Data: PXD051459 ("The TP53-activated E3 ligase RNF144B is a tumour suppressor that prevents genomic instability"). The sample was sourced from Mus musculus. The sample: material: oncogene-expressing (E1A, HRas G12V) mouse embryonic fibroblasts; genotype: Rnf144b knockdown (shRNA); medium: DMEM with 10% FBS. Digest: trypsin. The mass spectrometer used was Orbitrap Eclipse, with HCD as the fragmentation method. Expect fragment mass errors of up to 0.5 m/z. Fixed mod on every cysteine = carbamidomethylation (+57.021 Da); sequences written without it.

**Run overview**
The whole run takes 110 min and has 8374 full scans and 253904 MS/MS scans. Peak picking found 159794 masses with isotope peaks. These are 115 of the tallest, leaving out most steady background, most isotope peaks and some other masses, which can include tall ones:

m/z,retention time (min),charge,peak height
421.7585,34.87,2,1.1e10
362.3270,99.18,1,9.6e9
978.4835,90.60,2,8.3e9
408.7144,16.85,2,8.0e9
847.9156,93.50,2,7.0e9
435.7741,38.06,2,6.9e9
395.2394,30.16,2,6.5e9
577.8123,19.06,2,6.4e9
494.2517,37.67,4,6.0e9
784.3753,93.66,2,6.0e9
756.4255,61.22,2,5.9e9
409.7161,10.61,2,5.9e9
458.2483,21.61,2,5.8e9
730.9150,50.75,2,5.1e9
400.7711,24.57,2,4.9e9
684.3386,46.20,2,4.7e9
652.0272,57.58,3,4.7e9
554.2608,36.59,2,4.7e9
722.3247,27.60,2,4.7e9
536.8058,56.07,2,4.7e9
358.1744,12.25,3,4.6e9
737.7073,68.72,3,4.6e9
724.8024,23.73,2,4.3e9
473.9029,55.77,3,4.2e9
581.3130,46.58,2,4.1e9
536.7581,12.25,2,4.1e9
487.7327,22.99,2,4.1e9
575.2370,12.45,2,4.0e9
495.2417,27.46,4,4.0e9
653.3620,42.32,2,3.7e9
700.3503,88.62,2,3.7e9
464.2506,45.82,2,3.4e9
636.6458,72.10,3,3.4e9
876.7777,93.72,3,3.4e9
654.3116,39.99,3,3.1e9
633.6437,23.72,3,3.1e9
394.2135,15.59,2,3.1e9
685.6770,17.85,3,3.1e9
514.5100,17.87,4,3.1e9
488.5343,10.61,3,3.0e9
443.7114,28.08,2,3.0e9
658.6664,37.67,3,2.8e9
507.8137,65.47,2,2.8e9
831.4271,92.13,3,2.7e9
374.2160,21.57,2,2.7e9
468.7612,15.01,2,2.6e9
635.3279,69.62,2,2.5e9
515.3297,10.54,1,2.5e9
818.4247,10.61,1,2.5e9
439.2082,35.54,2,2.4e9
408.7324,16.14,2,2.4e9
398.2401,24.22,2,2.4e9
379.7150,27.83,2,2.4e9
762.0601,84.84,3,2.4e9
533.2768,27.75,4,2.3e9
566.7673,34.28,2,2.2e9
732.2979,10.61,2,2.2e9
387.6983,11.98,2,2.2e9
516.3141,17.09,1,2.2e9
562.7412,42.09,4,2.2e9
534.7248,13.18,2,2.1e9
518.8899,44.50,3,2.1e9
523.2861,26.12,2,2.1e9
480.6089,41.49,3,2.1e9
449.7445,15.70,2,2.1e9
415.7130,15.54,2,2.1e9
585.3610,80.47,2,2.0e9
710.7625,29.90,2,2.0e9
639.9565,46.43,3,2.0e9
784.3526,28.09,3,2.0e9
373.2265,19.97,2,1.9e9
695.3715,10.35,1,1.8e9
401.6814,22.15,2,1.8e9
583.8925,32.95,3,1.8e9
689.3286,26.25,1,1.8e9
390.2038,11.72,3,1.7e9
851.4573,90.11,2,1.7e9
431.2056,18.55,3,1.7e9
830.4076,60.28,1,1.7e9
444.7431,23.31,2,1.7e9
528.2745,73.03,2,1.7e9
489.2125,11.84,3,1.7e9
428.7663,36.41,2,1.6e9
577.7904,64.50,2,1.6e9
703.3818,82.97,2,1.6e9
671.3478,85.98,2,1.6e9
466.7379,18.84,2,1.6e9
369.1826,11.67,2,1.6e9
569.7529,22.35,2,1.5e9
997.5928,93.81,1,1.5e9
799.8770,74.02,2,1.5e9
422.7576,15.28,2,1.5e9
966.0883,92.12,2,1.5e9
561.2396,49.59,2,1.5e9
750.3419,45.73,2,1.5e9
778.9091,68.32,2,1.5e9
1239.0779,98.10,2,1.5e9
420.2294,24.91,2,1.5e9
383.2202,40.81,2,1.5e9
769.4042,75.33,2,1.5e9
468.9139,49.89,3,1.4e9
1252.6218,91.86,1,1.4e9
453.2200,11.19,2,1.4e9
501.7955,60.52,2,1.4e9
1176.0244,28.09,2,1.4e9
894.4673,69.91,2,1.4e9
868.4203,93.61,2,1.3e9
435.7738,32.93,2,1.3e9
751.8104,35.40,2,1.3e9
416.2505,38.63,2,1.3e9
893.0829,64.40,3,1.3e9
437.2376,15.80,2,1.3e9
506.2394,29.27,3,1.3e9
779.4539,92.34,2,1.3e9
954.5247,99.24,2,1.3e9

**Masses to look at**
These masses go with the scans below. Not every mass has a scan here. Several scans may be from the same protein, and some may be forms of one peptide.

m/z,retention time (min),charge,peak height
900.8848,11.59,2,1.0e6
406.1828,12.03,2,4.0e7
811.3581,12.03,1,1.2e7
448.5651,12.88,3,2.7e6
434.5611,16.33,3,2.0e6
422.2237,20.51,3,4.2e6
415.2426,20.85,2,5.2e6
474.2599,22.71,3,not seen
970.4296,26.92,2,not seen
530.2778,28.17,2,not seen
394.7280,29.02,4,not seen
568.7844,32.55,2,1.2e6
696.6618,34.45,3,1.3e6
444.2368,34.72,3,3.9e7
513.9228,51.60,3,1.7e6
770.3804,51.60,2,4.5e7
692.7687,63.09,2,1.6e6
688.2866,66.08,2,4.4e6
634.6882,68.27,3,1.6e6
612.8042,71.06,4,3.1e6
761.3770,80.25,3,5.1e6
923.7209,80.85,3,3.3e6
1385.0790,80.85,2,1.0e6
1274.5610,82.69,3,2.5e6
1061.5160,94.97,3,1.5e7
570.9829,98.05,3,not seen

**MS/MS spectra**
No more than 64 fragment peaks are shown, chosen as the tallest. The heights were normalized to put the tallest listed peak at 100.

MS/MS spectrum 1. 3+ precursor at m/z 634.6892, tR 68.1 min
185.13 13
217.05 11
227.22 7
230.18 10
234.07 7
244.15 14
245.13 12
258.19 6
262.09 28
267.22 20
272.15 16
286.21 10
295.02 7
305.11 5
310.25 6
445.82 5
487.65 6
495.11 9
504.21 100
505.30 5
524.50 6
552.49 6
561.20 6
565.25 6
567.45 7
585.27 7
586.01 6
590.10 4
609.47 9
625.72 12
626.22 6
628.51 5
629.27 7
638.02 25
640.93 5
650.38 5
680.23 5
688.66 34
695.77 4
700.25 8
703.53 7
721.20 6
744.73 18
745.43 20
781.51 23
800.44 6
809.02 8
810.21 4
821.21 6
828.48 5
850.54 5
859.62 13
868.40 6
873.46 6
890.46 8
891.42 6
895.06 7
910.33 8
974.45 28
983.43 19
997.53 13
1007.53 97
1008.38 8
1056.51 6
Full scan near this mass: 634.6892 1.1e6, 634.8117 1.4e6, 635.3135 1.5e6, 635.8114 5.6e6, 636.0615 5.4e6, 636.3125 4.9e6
Ion assignments: 185.13 b2, 258.19 a3, 286.21 b3, 310.25 y2, 609.47 y10++, 628.51 b6, 638.02 y11++, 680.23 y5, 688.66 y12++, 744.73 y13++, 809.02 y14++, 859.62 y15++, 873.46 y7-NH3, 890.46 y7, 895.06 y16++
First choice: LATQLTGPVMPIRN[Deamidated]VYK
Confidence in the match: 90%
From: Large ribosomal subunit protein eL13 (Rpl13, P47963)

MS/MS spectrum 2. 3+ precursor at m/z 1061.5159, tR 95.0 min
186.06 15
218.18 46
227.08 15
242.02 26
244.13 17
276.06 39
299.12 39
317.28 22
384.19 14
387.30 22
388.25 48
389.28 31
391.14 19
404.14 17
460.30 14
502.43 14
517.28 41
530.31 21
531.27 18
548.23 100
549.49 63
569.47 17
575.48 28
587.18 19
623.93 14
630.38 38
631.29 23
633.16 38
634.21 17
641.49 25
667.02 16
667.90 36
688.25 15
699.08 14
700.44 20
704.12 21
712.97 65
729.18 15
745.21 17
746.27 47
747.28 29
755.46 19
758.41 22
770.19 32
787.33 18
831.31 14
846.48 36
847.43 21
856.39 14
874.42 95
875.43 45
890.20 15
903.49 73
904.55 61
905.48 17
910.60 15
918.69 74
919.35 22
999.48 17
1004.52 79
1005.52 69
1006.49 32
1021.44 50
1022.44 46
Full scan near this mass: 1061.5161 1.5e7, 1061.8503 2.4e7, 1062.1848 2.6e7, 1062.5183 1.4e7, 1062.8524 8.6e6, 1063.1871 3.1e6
Ion assignments: 218.18 y2, 299.12 y3-H2O, 317.28 y3, 388.25 y4, 517.28 y5, 530.31 b4-H2O, 548.23 b4, 575.48 b9++, 630.38 y6, 712.97 b11++, 746.27 b6, 747.28 b6 isotope, 846.48 y8, 847.43 y8 isotope, 856.39 b7-H2O, 874.42 b7, 875.43 b7 isotope, 890.20 b14++, 903.49 y9, 918.69 b15++, 1004.52 y10, 1021.44 b8
First choice: ERFDPTQFQDCIIQGLTETGTDLEAVAK
Confidence in the match: 99%
From: eIF5-mimic protein 2 (Bzw1, Q9CQC6)

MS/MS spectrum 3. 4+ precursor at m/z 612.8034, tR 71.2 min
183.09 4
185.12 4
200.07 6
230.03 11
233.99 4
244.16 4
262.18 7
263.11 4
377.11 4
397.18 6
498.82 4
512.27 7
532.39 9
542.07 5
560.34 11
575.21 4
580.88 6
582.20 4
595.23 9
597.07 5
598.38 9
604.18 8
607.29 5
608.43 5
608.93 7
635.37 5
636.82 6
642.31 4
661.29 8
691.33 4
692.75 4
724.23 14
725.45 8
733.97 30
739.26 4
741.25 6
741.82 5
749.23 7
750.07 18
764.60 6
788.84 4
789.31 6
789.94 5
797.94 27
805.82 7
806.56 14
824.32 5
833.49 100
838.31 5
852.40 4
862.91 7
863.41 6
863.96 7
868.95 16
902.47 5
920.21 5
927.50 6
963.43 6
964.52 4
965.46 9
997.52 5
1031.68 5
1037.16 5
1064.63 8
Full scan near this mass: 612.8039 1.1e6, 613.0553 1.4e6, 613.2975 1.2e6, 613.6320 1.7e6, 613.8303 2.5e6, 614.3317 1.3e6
Ion assignments: 244.16 b2-H2O, 262.18 b2, 397.18 y3, 512.27 y4, 642.31 y11++, 724.23 y6, 750.07 y13++, 806.56 y14++ or b14++, 1031.68 y9, 1037.16 y18++, 1064.63 b9
First choice: FNNFSLNLNTN[Deamidated]HGHILVDYSK
Confidence in the match: 60%
Could also be: FNNFSLN[Deamidated]LNTNHGHILVDYSK 20%; anything else 20%
From: Glucose-6-phosphate isomerase (Gpi, P06745), if the peptide is right

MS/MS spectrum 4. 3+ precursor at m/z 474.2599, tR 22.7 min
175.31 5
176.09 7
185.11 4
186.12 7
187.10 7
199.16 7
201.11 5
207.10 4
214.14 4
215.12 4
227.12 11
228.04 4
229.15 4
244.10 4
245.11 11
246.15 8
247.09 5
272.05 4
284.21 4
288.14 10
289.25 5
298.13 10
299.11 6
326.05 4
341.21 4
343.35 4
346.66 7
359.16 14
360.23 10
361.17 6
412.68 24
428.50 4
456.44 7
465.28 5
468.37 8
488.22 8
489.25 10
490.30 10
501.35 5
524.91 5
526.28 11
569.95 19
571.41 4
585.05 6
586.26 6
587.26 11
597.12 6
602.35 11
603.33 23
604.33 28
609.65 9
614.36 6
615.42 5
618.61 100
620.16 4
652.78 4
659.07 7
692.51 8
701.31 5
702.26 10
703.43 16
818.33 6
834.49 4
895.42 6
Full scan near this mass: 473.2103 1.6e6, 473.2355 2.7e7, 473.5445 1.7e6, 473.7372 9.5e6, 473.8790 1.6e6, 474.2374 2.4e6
Ion assignments: 186.12 b2, 272.05 y2, 412.68 y11+++, 501.35 y4, 524.91 b10++, 526.28 b5 or y9++, 569.95 y10++, 614.36 y5, 618.61 y11++, 701.31 y6, 895.42 y8
First choice: NAPSRPPSIQTPR
Confidence in the match: 99%
From: ATPase MORC2A (Morc2a, Q69ZX6)

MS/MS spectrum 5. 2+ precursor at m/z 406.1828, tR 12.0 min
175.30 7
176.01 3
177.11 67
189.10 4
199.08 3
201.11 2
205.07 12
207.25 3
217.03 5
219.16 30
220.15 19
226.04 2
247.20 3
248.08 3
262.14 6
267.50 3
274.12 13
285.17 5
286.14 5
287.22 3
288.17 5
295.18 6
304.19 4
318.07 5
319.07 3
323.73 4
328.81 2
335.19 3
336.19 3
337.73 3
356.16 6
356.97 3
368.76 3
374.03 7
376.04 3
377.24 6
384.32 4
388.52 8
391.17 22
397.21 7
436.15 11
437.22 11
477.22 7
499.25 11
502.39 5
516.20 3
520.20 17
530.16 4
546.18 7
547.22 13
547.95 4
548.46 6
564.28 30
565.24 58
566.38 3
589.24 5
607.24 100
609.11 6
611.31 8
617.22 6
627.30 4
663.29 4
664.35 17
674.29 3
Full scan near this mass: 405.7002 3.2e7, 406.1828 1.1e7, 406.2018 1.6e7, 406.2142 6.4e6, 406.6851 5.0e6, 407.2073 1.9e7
Ion assignments: 177.11 a2, 205.07 b2, 274.12 b3-H2O, 286.14 y2-H2O, 304.19 y2, 391.17 y3, 520.20 y4, 589.24 y5-H2O, 607.24 y5
First choice: GFSESER
Confidence in the match: 95%
From: eIF5-mimic protein 2 (Bzw1, Q9CQC6)

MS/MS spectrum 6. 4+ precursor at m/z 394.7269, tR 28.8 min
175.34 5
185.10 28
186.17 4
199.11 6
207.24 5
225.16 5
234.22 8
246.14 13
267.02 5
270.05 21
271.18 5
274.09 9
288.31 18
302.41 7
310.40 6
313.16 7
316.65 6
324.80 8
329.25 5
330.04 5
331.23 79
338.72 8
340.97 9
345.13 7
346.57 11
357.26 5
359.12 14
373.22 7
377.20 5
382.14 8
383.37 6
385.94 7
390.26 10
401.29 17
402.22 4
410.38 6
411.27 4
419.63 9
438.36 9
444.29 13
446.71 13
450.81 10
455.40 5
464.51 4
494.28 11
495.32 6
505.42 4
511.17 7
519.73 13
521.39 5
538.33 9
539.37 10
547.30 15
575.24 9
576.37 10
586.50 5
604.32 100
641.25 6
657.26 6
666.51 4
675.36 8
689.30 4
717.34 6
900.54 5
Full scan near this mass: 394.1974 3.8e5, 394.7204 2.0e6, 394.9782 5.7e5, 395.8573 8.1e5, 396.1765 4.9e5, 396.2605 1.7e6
Ion assignments: 288.31 y2, 338.72 b6++, 382.14 b7++, 390.26 precursor-H2O++++, 401.29 y3, 402.22 y3 isotope, 438.36 b4, 450.81 y7++, 519.73 b9++ or y8++, 538.33 y4, 539.37 b5, 666.51 y5, 900.54 y7
First choice: RLPATHSFQHLLR
Confidence in the match: 99%
From: Ras and Rab interactor 1 (Rin1, Q921Q7)

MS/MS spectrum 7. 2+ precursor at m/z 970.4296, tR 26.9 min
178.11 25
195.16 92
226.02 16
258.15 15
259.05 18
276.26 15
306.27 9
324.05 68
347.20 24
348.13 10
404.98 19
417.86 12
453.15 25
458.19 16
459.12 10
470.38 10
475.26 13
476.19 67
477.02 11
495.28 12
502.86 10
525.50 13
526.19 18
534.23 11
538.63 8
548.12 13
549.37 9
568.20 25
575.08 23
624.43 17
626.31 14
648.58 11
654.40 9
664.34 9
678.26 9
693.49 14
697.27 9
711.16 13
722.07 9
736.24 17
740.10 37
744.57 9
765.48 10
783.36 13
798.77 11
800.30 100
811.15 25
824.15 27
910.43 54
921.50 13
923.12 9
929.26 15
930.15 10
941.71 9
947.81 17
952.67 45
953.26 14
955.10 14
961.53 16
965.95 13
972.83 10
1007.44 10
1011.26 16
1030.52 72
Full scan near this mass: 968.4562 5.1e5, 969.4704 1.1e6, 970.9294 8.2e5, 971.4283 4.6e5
Ion assignments: 195.16 b2, 259.05 y2-NH3, 276.26 y2, 324.05 b3, 404.98 y3, 453.15 b4, 458.19 y4-H2O, 476.19 y4, 477.02 y4 isotope, 568.20 b5, 575.08 y5, 722.07 b7-H2O, 740.10 b7, 783.36 y7-NH3 or a8, 800.30 y7, 811.15 b8, 910.43 b9, 929.26 y8, 930.15 y8 isotope, 961.53 precursor-H2O++, 1011.26 b10, 1030.52 y9
First choice: GHEEN[Deamidated]GDAVTEPQVAEEK
Confidence in the match: 98%
From: ATP-binding cassette sub-family F member 2 (Abcf2, Q99LE6)

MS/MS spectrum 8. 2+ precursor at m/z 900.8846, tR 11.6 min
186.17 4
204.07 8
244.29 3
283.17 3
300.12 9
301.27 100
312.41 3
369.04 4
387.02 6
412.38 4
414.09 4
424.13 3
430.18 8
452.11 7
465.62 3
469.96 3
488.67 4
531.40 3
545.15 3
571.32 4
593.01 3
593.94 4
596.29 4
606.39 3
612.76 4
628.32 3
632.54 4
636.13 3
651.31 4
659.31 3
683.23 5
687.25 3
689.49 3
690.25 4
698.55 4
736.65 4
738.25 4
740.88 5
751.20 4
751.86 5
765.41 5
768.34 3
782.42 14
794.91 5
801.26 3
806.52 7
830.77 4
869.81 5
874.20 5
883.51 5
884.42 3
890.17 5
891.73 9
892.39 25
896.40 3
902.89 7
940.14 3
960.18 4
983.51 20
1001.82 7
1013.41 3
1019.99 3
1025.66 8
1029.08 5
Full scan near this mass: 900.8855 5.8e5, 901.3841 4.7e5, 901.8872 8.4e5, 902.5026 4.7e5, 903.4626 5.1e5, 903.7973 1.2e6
Ion assignments: 186.17 y2-H2O, 204.07 y2, 300.12 b3, 301.27 y3, 369.04 b4-H2O, 387.02 b4, 430.18 y4, 531.40 y5, 571.32 b6-H2O, 628.32 y6-NH3, 765.41 y7-NH3, 782.42 y7, 801.26 b8-NH3, 891.73 precursor-H2O++, 896.40 y8, 983.51 y9
First choice: [Gln->pyro-Glu]-QTSSTTNDSNHNTEPGK
Confidence in the match: 99%
From: Tumor necrosis factor receptor superfamily member 10B (Tnfrsf10b, Q9QZM4)

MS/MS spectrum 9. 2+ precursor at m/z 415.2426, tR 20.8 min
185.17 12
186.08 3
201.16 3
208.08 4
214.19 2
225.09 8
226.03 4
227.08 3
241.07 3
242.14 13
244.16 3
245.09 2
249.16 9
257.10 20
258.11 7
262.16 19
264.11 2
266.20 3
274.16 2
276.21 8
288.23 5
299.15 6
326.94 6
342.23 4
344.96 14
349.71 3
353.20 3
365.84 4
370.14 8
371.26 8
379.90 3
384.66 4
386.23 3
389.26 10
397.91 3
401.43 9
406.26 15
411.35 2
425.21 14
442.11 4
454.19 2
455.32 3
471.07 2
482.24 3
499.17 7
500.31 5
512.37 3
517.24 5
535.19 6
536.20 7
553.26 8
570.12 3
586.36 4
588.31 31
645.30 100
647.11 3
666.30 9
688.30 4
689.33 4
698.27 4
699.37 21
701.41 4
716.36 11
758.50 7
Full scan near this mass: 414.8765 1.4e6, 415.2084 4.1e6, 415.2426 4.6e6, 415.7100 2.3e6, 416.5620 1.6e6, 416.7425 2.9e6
Ion assignments: 185.17 b2, 214.19 a3, 242.14 b3, 276.21 y2, 389.26 y3, 406.26 precursor-H2O++, 517.24 y4, 588.31 y5, 645.30 y6, 666.30 b7-NH3, 758.50 y7
First choice: ALGAQIEK
Confidence in the match: 50%
Could also be: LQAQLEK 45%
From: Splicing regulator SDE2 (Sde2, Q8K1J5), if the peptide is right

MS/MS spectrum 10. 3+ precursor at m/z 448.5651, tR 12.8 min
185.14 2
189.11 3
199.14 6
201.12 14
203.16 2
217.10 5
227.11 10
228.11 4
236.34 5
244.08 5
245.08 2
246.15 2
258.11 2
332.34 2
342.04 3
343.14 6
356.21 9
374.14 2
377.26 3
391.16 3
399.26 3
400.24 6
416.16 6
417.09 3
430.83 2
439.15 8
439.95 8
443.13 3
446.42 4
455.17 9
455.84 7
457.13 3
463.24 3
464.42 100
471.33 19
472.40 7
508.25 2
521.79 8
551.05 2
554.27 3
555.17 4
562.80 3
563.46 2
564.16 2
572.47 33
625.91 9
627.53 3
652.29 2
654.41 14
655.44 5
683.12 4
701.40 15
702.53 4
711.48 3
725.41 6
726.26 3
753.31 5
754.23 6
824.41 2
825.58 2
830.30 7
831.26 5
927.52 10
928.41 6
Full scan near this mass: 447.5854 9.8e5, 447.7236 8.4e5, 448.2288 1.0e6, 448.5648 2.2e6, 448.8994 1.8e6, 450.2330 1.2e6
Ion assignments: 201.12 b2, 356.21 y3-H2O, 455.17 y8-H2O++, 464.42 y8++, 471.33 y4, 472.40 y4 isotope, 572.47 y10++ or y5, 701.40 y6, 702.53 y6 isotope, 927.52 y8, 928.41 y8 isotope
First choice: TVTDPEETPARK
Confidence in the match: 99%
From: Splicing regulator SDE2 (Sde2, Q8K1J5)

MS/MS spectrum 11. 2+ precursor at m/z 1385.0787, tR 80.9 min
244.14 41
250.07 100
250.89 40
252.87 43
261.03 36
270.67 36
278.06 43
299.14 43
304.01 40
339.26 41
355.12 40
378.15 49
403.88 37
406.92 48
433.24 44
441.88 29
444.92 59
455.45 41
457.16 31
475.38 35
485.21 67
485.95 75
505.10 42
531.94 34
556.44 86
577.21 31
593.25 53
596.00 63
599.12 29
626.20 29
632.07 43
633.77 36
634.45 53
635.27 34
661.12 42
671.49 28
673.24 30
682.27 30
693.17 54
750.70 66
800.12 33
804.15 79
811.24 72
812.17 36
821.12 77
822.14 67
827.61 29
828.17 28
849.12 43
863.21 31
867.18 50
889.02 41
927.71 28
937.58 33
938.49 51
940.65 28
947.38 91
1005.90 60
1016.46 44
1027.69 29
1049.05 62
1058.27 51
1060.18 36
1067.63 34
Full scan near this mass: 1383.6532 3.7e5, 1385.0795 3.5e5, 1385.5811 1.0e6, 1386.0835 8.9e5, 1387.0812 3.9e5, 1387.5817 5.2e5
Ion assignments: 250.07 a2, 278.06 b2, 485.21 y4, 556.44 y5, 671.49 y6, 800.12 y7, 938.49 b8, 947.38 y8
First choice: NYEDGMEVETTPTVAGQFEDADVDH
Confidence in the match: 90%
From: Methylosome subunit pICln (Clns1a, Q61189)

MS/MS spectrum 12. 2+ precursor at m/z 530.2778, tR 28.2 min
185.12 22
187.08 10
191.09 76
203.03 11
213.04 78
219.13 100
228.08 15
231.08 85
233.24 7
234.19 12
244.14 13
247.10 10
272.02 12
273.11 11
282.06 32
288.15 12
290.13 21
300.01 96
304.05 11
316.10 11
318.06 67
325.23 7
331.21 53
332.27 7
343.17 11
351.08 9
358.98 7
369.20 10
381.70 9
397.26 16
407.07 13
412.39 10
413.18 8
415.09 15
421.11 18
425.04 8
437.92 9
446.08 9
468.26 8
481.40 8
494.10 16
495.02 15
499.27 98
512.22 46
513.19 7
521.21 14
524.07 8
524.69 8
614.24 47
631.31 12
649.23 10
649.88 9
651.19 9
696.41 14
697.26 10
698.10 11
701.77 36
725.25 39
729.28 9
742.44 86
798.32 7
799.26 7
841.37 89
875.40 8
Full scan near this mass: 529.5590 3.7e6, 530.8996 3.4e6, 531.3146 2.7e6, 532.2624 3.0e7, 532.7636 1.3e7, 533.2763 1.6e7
Ion assignments: 191.09 a2, 219.13 b2, 234.19 y2, 290.13 a3, 318.06 b3, 331.21 y3, 446.08 b4, 481.40 y5-H2O, 499.27 y5, 521.21 precursor-H2O++, 614.24 y6, 729.28 b7, 742.44 y7, 798.32 a8, 841.37 y8
First choice: AFVQDPAPSK
Confidence in the match: 99%
From: Torsin-2A (Tor2a, Q8R1J9)

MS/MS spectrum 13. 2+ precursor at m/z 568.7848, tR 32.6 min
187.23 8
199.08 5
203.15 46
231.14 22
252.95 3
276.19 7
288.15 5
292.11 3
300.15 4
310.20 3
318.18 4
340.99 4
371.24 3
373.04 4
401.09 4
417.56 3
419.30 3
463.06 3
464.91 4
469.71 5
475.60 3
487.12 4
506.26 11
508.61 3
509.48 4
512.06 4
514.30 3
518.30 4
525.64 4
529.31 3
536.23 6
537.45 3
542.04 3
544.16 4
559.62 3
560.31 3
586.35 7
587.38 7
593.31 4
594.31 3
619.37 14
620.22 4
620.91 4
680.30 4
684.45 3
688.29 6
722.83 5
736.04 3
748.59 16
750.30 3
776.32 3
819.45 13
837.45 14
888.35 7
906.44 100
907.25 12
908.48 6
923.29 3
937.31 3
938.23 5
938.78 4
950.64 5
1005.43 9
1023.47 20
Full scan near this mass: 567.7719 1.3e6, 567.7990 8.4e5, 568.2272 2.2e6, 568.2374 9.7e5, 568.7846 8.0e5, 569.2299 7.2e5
Ion assignments: 203.15 a2, 231.14 b2, 276.19 y2, 300.15 b3-H2O, 310.20 y5++, 318.18 b3, 371.24 b4-H2O, 506.26 y4, 518.30 b5, 619.37 y5, 620.22 y5 isotope, 748.59 y6, 819.45 y7, 906.44 y8, 907.25 y8 isotope, 1005.43 y9
First choice: MVSAEITETR
Confidence in the match: 99%
From: Splicing regulator SDE2 (Sde2, Q8K1J5)

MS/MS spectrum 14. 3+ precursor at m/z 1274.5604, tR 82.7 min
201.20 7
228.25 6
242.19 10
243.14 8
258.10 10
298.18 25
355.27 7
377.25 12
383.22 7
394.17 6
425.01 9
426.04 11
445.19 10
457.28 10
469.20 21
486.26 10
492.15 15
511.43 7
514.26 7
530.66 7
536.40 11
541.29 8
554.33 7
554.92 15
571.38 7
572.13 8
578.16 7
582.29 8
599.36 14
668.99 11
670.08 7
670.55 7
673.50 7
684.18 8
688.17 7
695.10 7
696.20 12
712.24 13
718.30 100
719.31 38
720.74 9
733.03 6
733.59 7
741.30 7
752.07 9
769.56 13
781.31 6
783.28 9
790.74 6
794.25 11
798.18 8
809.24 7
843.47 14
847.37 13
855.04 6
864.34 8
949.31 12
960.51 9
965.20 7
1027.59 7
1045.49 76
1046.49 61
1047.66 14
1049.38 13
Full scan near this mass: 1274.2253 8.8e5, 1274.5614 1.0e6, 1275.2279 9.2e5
Ion assignments: 242.19 b2, 258.10 y2-H2O, 377.25 y3, 469.20 b4-NH3, 486.26 b4, 492.15 y4, 582.29 b5-NH3, 599.36 b5, 718.30 y6, 719.31 y6 isotope, 847.37 y7, 1045.49 y9, 1046.49 y9 isotope
First choice: QLEDILSTYCVDNNQGGPAEEGAQGEPTEPEDTEK picked at isotope +1
Confidence in the match: 90%
From: Alpha-taxilin (Txlna, Q6PAM1)

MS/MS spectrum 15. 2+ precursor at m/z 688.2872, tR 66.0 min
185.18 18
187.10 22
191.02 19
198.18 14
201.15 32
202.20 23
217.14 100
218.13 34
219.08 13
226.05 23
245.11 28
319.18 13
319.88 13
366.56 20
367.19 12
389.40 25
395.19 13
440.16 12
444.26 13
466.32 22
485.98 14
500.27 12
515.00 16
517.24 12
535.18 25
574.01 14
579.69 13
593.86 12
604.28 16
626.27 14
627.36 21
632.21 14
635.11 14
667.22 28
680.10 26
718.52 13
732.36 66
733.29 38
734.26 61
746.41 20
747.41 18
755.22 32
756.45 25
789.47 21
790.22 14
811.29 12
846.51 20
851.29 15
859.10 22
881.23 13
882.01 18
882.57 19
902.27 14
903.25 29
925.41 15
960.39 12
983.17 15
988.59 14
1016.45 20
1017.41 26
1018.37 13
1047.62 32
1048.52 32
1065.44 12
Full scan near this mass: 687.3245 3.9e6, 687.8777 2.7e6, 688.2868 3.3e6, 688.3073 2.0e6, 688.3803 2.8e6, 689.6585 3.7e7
Ion assignments: 217.14 a2, 245.11 b2, 319.18 y3, 466.32 y4, 604.28 b5-NH3, 626.27 y5, 732.36 b6-H2O, 733.29 b6-H2O isotope, 755.22 y6, 902.27 y7, 1016.45 y8
First choice: MLDNFECFGDK
Confidence in the match: 99%
From: Condensin complex subunit 1 (Ncapd2, Q8K2Z4)

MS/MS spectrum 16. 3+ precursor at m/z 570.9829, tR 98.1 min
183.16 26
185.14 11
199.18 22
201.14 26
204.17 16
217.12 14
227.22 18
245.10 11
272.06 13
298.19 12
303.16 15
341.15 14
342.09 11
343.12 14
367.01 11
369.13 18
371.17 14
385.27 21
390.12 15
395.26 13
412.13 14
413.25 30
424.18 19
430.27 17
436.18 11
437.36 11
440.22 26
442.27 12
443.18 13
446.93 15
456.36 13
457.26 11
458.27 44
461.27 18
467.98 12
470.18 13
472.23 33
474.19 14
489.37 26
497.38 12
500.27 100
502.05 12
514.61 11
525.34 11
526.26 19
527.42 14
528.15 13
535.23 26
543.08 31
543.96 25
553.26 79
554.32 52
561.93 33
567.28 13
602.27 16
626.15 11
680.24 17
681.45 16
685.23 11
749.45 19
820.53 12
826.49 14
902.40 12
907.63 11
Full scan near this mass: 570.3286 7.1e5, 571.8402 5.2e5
Ion assignments: 199.18 a2, 204.17 y2, 227.22 b2, 303.16 y3, 385.27 y4-NH3, 489.37 y5, 528.15 y10++, 602.27 y6, 749.45 y7, 820.53 y8, 907.63 y9
First choice: LLDESVFSAFLSVVGK
Confidence in the match: 99%
From: a variant or close relative of Condensin complex subunit 1 (Ncapd2, Q8K2Z4)

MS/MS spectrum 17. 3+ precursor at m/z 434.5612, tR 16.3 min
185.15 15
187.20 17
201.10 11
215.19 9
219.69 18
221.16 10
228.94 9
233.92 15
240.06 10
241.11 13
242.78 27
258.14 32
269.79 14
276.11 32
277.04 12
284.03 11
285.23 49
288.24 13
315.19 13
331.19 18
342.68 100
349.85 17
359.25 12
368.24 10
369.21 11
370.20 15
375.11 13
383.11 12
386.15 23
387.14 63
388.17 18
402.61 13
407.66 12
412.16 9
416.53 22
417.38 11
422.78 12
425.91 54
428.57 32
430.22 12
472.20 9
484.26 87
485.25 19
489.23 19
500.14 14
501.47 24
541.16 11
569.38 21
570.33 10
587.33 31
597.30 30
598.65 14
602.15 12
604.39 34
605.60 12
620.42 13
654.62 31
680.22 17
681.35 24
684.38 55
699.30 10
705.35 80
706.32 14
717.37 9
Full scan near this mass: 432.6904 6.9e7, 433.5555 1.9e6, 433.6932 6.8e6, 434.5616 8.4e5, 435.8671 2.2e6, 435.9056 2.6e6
Ion assignments: 241.11 b2-NH3, 242.78 b4++, 258.14 b2, 276.11 y2, 349.85 b6++, 369.21 b3-H2O, 370.20 b3-NH3, 375.11 y3, 387.14 b3, 388.17 b3 isotope, 428.57 precursor-H2O+++, 472.20 y4-NH3, 484.26 b4, 485.25 b4 isotope, 489.23 y4, 597.30 b5, 604.39 y5, 705.35 y6, 706.32 y6 isotope
First choice: TREPITDNVEK
Confidence in the match: 99%
From: ATPase MORC2A (Morc2a, Q69ZX6)

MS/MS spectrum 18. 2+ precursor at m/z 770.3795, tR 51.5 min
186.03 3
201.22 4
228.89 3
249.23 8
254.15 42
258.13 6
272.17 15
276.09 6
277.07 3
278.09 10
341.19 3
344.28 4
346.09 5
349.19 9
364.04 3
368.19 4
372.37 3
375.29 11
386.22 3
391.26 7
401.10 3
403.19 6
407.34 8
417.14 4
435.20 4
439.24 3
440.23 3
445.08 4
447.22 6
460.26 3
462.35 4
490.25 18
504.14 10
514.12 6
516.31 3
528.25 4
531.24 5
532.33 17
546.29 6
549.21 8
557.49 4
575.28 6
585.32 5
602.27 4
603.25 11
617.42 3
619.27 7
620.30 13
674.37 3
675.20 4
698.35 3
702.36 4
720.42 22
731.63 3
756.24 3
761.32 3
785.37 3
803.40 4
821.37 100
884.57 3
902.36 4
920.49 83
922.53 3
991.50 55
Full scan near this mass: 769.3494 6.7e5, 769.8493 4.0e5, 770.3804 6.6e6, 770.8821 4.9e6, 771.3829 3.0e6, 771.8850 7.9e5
Ion assignments: 254.15 b3-H2O, 258.13 y2-H2O, 272.17 b3, 276.09 y2, 375.29 y3, 407.34 a4, 417.14 b4-H2O, 435.20 b4, 490.25 y4, 531.24 b5-H2O, 532.33 b5-NH3, 549.21 b5, 603.25 b6-NH3, 619.27 y5, 620.30 b6, 720.42 y6, 821.37 y7, 902.36 y8-H2O, 920.49 y8, 991.50 y9
First choice: ASLYNAVTTEDVEK
Confidence in the match: 99%
From: Phosphoserine aminotransferase (Psat1, Q99K85)

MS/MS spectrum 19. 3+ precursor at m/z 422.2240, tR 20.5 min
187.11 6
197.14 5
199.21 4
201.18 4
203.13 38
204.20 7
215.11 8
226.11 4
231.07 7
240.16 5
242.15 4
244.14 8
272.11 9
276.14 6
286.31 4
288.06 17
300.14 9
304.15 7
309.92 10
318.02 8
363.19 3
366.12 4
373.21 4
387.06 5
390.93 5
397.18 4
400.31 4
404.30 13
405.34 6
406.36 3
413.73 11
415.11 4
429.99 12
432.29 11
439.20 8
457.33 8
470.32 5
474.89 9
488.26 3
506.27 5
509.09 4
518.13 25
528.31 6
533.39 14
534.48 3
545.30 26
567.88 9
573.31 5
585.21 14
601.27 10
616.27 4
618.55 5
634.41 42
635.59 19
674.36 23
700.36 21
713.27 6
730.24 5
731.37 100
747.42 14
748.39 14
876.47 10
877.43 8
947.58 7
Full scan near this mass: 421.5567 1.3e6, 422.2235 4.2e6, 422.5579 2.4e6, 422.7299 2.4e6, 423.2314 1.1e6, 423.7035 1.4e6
Relative to scan 13, the neutral mass is about 128.10 Da heavier. Recurring here: that scan's b2. Shifted by that mass: scan 13's y2 to 404.30 (y3 here), y4 to 634.41 (y5 here), y5 to 747.42 (y6 here), y6 to 876.47 (y7 here), y7 to 947.58 (y8 here).
Ion assignments: 203.13 a2, 231.07 b2, 300.14 b3-H2O, 404.30 y3, 429.99 y7-H2O++, 439.20 y7++, 518.13 y9++ or b5, 533.39 y4, 534.48 y4 isotope, 634.41 y5, 635.59 y5 isotope, 747.42 y6, 876.47 y7, 947.58 y8
First choice: MVSAEITETRK
Confidence in the match: 99%
From: Splicing regulator SDE2 (Sde2, Q8K1J5)

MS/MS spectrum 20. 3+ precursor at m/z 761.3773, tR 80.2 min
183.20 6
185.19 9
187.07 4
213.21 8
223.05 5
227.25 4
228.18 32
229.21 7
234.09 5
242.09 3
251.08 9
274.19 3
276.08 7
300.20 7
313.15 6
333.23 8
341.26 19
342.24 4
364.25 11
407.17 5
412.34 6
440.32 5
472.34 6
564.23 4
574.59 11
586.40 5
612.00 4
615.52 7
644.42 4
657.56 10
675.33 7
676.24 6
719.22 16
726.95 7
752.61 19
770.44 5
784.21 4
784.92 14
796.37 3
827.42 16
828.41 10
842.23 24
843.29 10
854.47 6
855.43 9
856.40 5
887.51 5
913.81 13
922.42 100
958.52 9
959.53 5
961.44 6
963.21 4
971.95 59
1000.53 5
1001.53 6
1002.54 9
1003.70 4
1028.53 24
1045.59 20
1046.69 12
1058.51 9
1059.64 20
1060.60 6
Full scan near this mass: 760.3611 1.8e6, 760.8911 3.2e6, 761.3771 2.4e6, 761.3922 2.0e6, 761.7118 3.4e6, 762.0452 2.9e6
Ion assignments: 228.18 b3, 234.09 y2, 333.23 y3, 341.26 b4, 440.32 b5, 574.59 y10++, 644.42 y6, 675.33 y12++, 719.22 y13++, 842.23 y15++, 887.51 y8, 922.42 y16++, 971.95 y17++, 1000.53 y9, 1002.54 b10-H2O, 1003.70 b10-H2O isotope, 1059.64 b20-H2O++
First choice: GAVLVCDMSSN[Deamidated]FLSRPVDVSK
Confidence in the match: 90%
From: Phosphoserine aminotransferase (Psat1, Q99K85)

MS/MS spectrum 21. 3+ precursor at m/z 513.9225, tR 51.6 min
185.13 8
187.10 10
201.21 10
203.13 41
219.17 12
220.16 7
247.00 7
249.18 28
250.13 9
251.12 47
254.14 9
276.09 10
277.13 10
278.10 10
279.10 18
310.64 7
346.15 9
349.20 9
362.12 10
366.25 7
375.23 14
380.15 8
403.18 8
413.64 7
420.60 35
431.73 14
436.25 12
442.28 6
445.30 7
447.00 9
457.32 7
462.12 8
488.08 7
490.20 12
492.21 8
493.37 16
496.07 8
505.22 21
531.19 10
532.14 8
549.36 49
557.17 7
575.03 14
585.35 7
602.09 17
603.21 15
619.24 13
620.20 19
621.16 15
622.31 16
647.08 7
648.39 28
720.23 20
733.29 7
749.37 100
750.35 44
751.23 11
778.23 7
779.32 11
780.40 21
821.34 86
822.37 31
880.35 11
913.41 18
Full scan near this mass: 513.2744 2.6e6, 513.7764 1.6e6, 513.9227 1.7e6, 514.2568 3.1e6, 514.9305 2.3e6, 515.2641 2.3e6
Same neutral mass as scan 18, at another charge and at about the same time. Recurring here: scan 18's b5, b6, y2, y3, y4, y5, y6 and y7.
Ion assignments: 254.14 b3-H2O, 276.09 y2, 375.23 y3, 490.20 y4, 496.07 y9++, 531.19 b5-H2O, 549.36 b5, 619.24 y5, 620.20 b6, 720.23 y6, 821.34 y7, 822.37 y7 isotope
First choice: ASLYNAVTTEDVEK
Confidence in the match: 99%
From: Phosphoserine aminotransferase (Psat1, Q99K85)

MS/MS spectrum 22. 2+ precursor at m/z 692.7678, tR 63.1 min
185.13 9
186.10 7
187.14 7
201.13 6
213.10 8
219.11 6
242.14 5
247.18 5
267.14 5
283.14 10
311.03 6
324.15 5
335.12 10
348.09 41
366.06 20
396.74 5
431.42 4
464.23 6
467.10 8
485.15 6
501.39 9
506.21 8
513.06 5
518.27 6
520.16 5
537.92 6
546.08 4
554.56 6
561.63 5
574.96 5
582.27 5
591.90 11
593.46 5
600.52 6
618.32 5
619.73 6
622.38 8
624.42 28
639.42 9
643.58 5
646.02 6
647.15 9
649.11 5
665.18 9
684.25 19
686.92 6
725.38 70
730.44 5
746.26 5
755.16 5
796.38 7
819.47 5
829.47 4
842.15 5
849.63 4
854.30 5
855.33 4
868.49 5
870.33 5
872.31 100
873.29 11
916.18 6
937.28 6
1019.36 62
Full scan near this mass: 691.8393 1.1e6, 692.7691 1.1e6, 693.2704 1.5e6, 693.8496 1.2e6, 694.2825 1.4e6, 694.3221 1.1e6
Ion assignments: 185.13 b2-H2O, 335.12 y2, 348.09 b3-H2O, 366.06 b3, 464.23 y3, 485.15 a4, 501.39 y7-H2O++, 591.90 y8++, 725.38 y5, 854.30 y6-H2O, 872.31 y6, 873.29 y6 isotope, 1019.36 y7
First choice: DSYFFTCECR
Confidence in the match: 99%
From: N-lysine methyltransferase SMYD2 (Smyd2, Q8R5A0)

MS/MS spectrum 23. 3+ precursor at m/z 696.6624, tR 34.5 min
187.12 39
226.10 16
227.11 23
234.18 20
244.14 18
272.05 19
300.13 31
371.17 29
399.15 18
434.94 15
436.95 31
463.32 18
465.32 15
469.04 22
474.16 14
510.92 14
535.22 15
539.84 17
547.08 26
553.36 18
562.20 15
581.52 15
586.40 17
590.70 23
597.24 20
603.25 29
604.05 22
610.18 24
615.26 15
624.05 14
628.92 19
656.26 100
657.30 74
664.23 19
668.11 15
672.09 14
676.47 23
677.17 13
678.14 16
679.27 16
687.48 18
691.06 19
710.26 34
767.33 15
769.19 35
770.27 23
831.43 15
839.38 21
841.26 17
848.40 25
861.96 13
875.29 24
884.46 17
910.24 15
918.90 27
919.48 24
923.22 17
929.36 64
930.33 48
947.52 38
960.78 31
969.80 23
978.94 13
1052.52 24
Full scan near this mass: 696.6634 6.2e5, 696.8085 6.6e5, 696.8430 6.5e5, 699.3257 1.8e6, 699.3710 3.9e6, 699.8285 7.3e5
Ion assignments: 234.18 y2, 371.17 b3, 553.36 y11++, 597.24 b5 or y12++, 710.26 b6, 839.38 b7, 841.26 b16++, 848.40 y8, 884.46 b17++, 947.52 y9
First choice: KIEPELEGSSAVTSHDSSTN
Confidence in the match: 99%
From: Glucose-6-phosphate isomerase (Gpi, P06745)

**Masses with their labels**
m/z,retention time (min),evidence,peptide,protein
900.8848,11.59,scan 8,[Gln->pyro-Glu]-QTSSTTNDSNHNTEPGK,Tnfrsf10b
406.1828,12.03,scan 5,GFSESER,Bzw1
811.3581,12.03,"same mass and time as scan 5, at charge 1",GFSESER,Bzw1
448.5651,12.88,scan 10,TVTDPEETPARK,Sde2
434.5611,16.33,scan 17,TREPITDNVEK,Morc2a
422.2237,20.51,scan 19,MVSAEITETRK,Sde2
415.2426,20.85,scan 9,ALGAQIEK (uncertain),"Sde2, if the peptide is right"
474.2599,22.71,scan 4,NAPSRPPSIQTPR,Morc2a
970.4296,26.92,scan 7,GHEEN[Deamidated]GDAVTEPQVAEEK,Abcf2
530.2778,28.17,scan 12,AFVQDPAPSK,Tor2a
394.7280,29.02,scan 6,RLPATHSFQHLLR,Rin1
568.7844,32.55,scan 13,MVSAEITETR,Sde2
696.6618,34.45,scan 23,KIEPELEGSSAVTSHDSSTN,Gpi
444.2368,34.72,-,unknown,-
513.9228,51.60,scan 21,ASLYNAVTTEDVEK,Psat1
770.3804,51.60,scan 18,ASLYNAVTTEDVEK,Psat1
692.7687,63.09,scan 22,DSYFFTCECR,Smyd2
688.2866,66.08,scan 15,MLDNFECFGDK,Ncapd2
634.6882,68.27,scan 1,LATQLTGPVMPIRN[Deamidated]VYK,Rpl13
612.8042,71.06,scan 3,FNNFSLNLNTN[Deamidated]HGHILVDYSK (uncertain),"Gpi, if the peptide is right"
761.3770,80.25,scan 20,GAVLVCDMSSN[Deamidated]FLSRPVDVSK,Psat1
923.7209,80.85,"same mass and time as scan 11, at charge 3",NYEDGMEVETTPTVAGQFEDADVDH,Clns1a
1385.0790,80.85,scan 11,NYEDGMEVETTPTVAGQFEDADVDH,Clns1a
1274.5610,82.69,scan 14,QLEDILSTYCVDNNQGGPAEEGAQGEPTEPEDTEK picked at isotope +1,Txlna
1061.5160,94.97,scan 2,ERFDPTQFQDCIIQGLTETGTDLEAVAK,Bzw1
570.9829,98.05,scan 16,LLDESVFSAFLSVVGK,a variant or close relative of Ncapd2

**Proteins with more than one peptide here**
- Scans 2 and 5: 2 peptides of eIF5-mimic protein 2 (Bzw1, Q9CQC6). These scans cover residues 25-52 and 141-147 of its 419 residues.
- Scans 4 and 17: 2 peptides of ATPase MORC2A (Morc2a, Q69ZX6). These scans cover residues 154-164 and 623-635 of its 1030 residues.
- Scans 10, 13 and 19: 3 peptides of Splicing regulator SDE2 (Sde2, Q8K1J5). These scans cover residues 182-192 and 317-328 of its 448 residues. Scan 9 may belong here too.
- Scans 15 and 16: 2 peptides of Condensin complex subunit 1 (Ncapd2, Q8K2Z4) or of its close relatives.
- Scans 18, 20 and 21: 2 peptides of Phosphoserine aminotransferase (Psat1, Q99K85). These scans cover residues 170-190 and 343-356 of its 370 residues.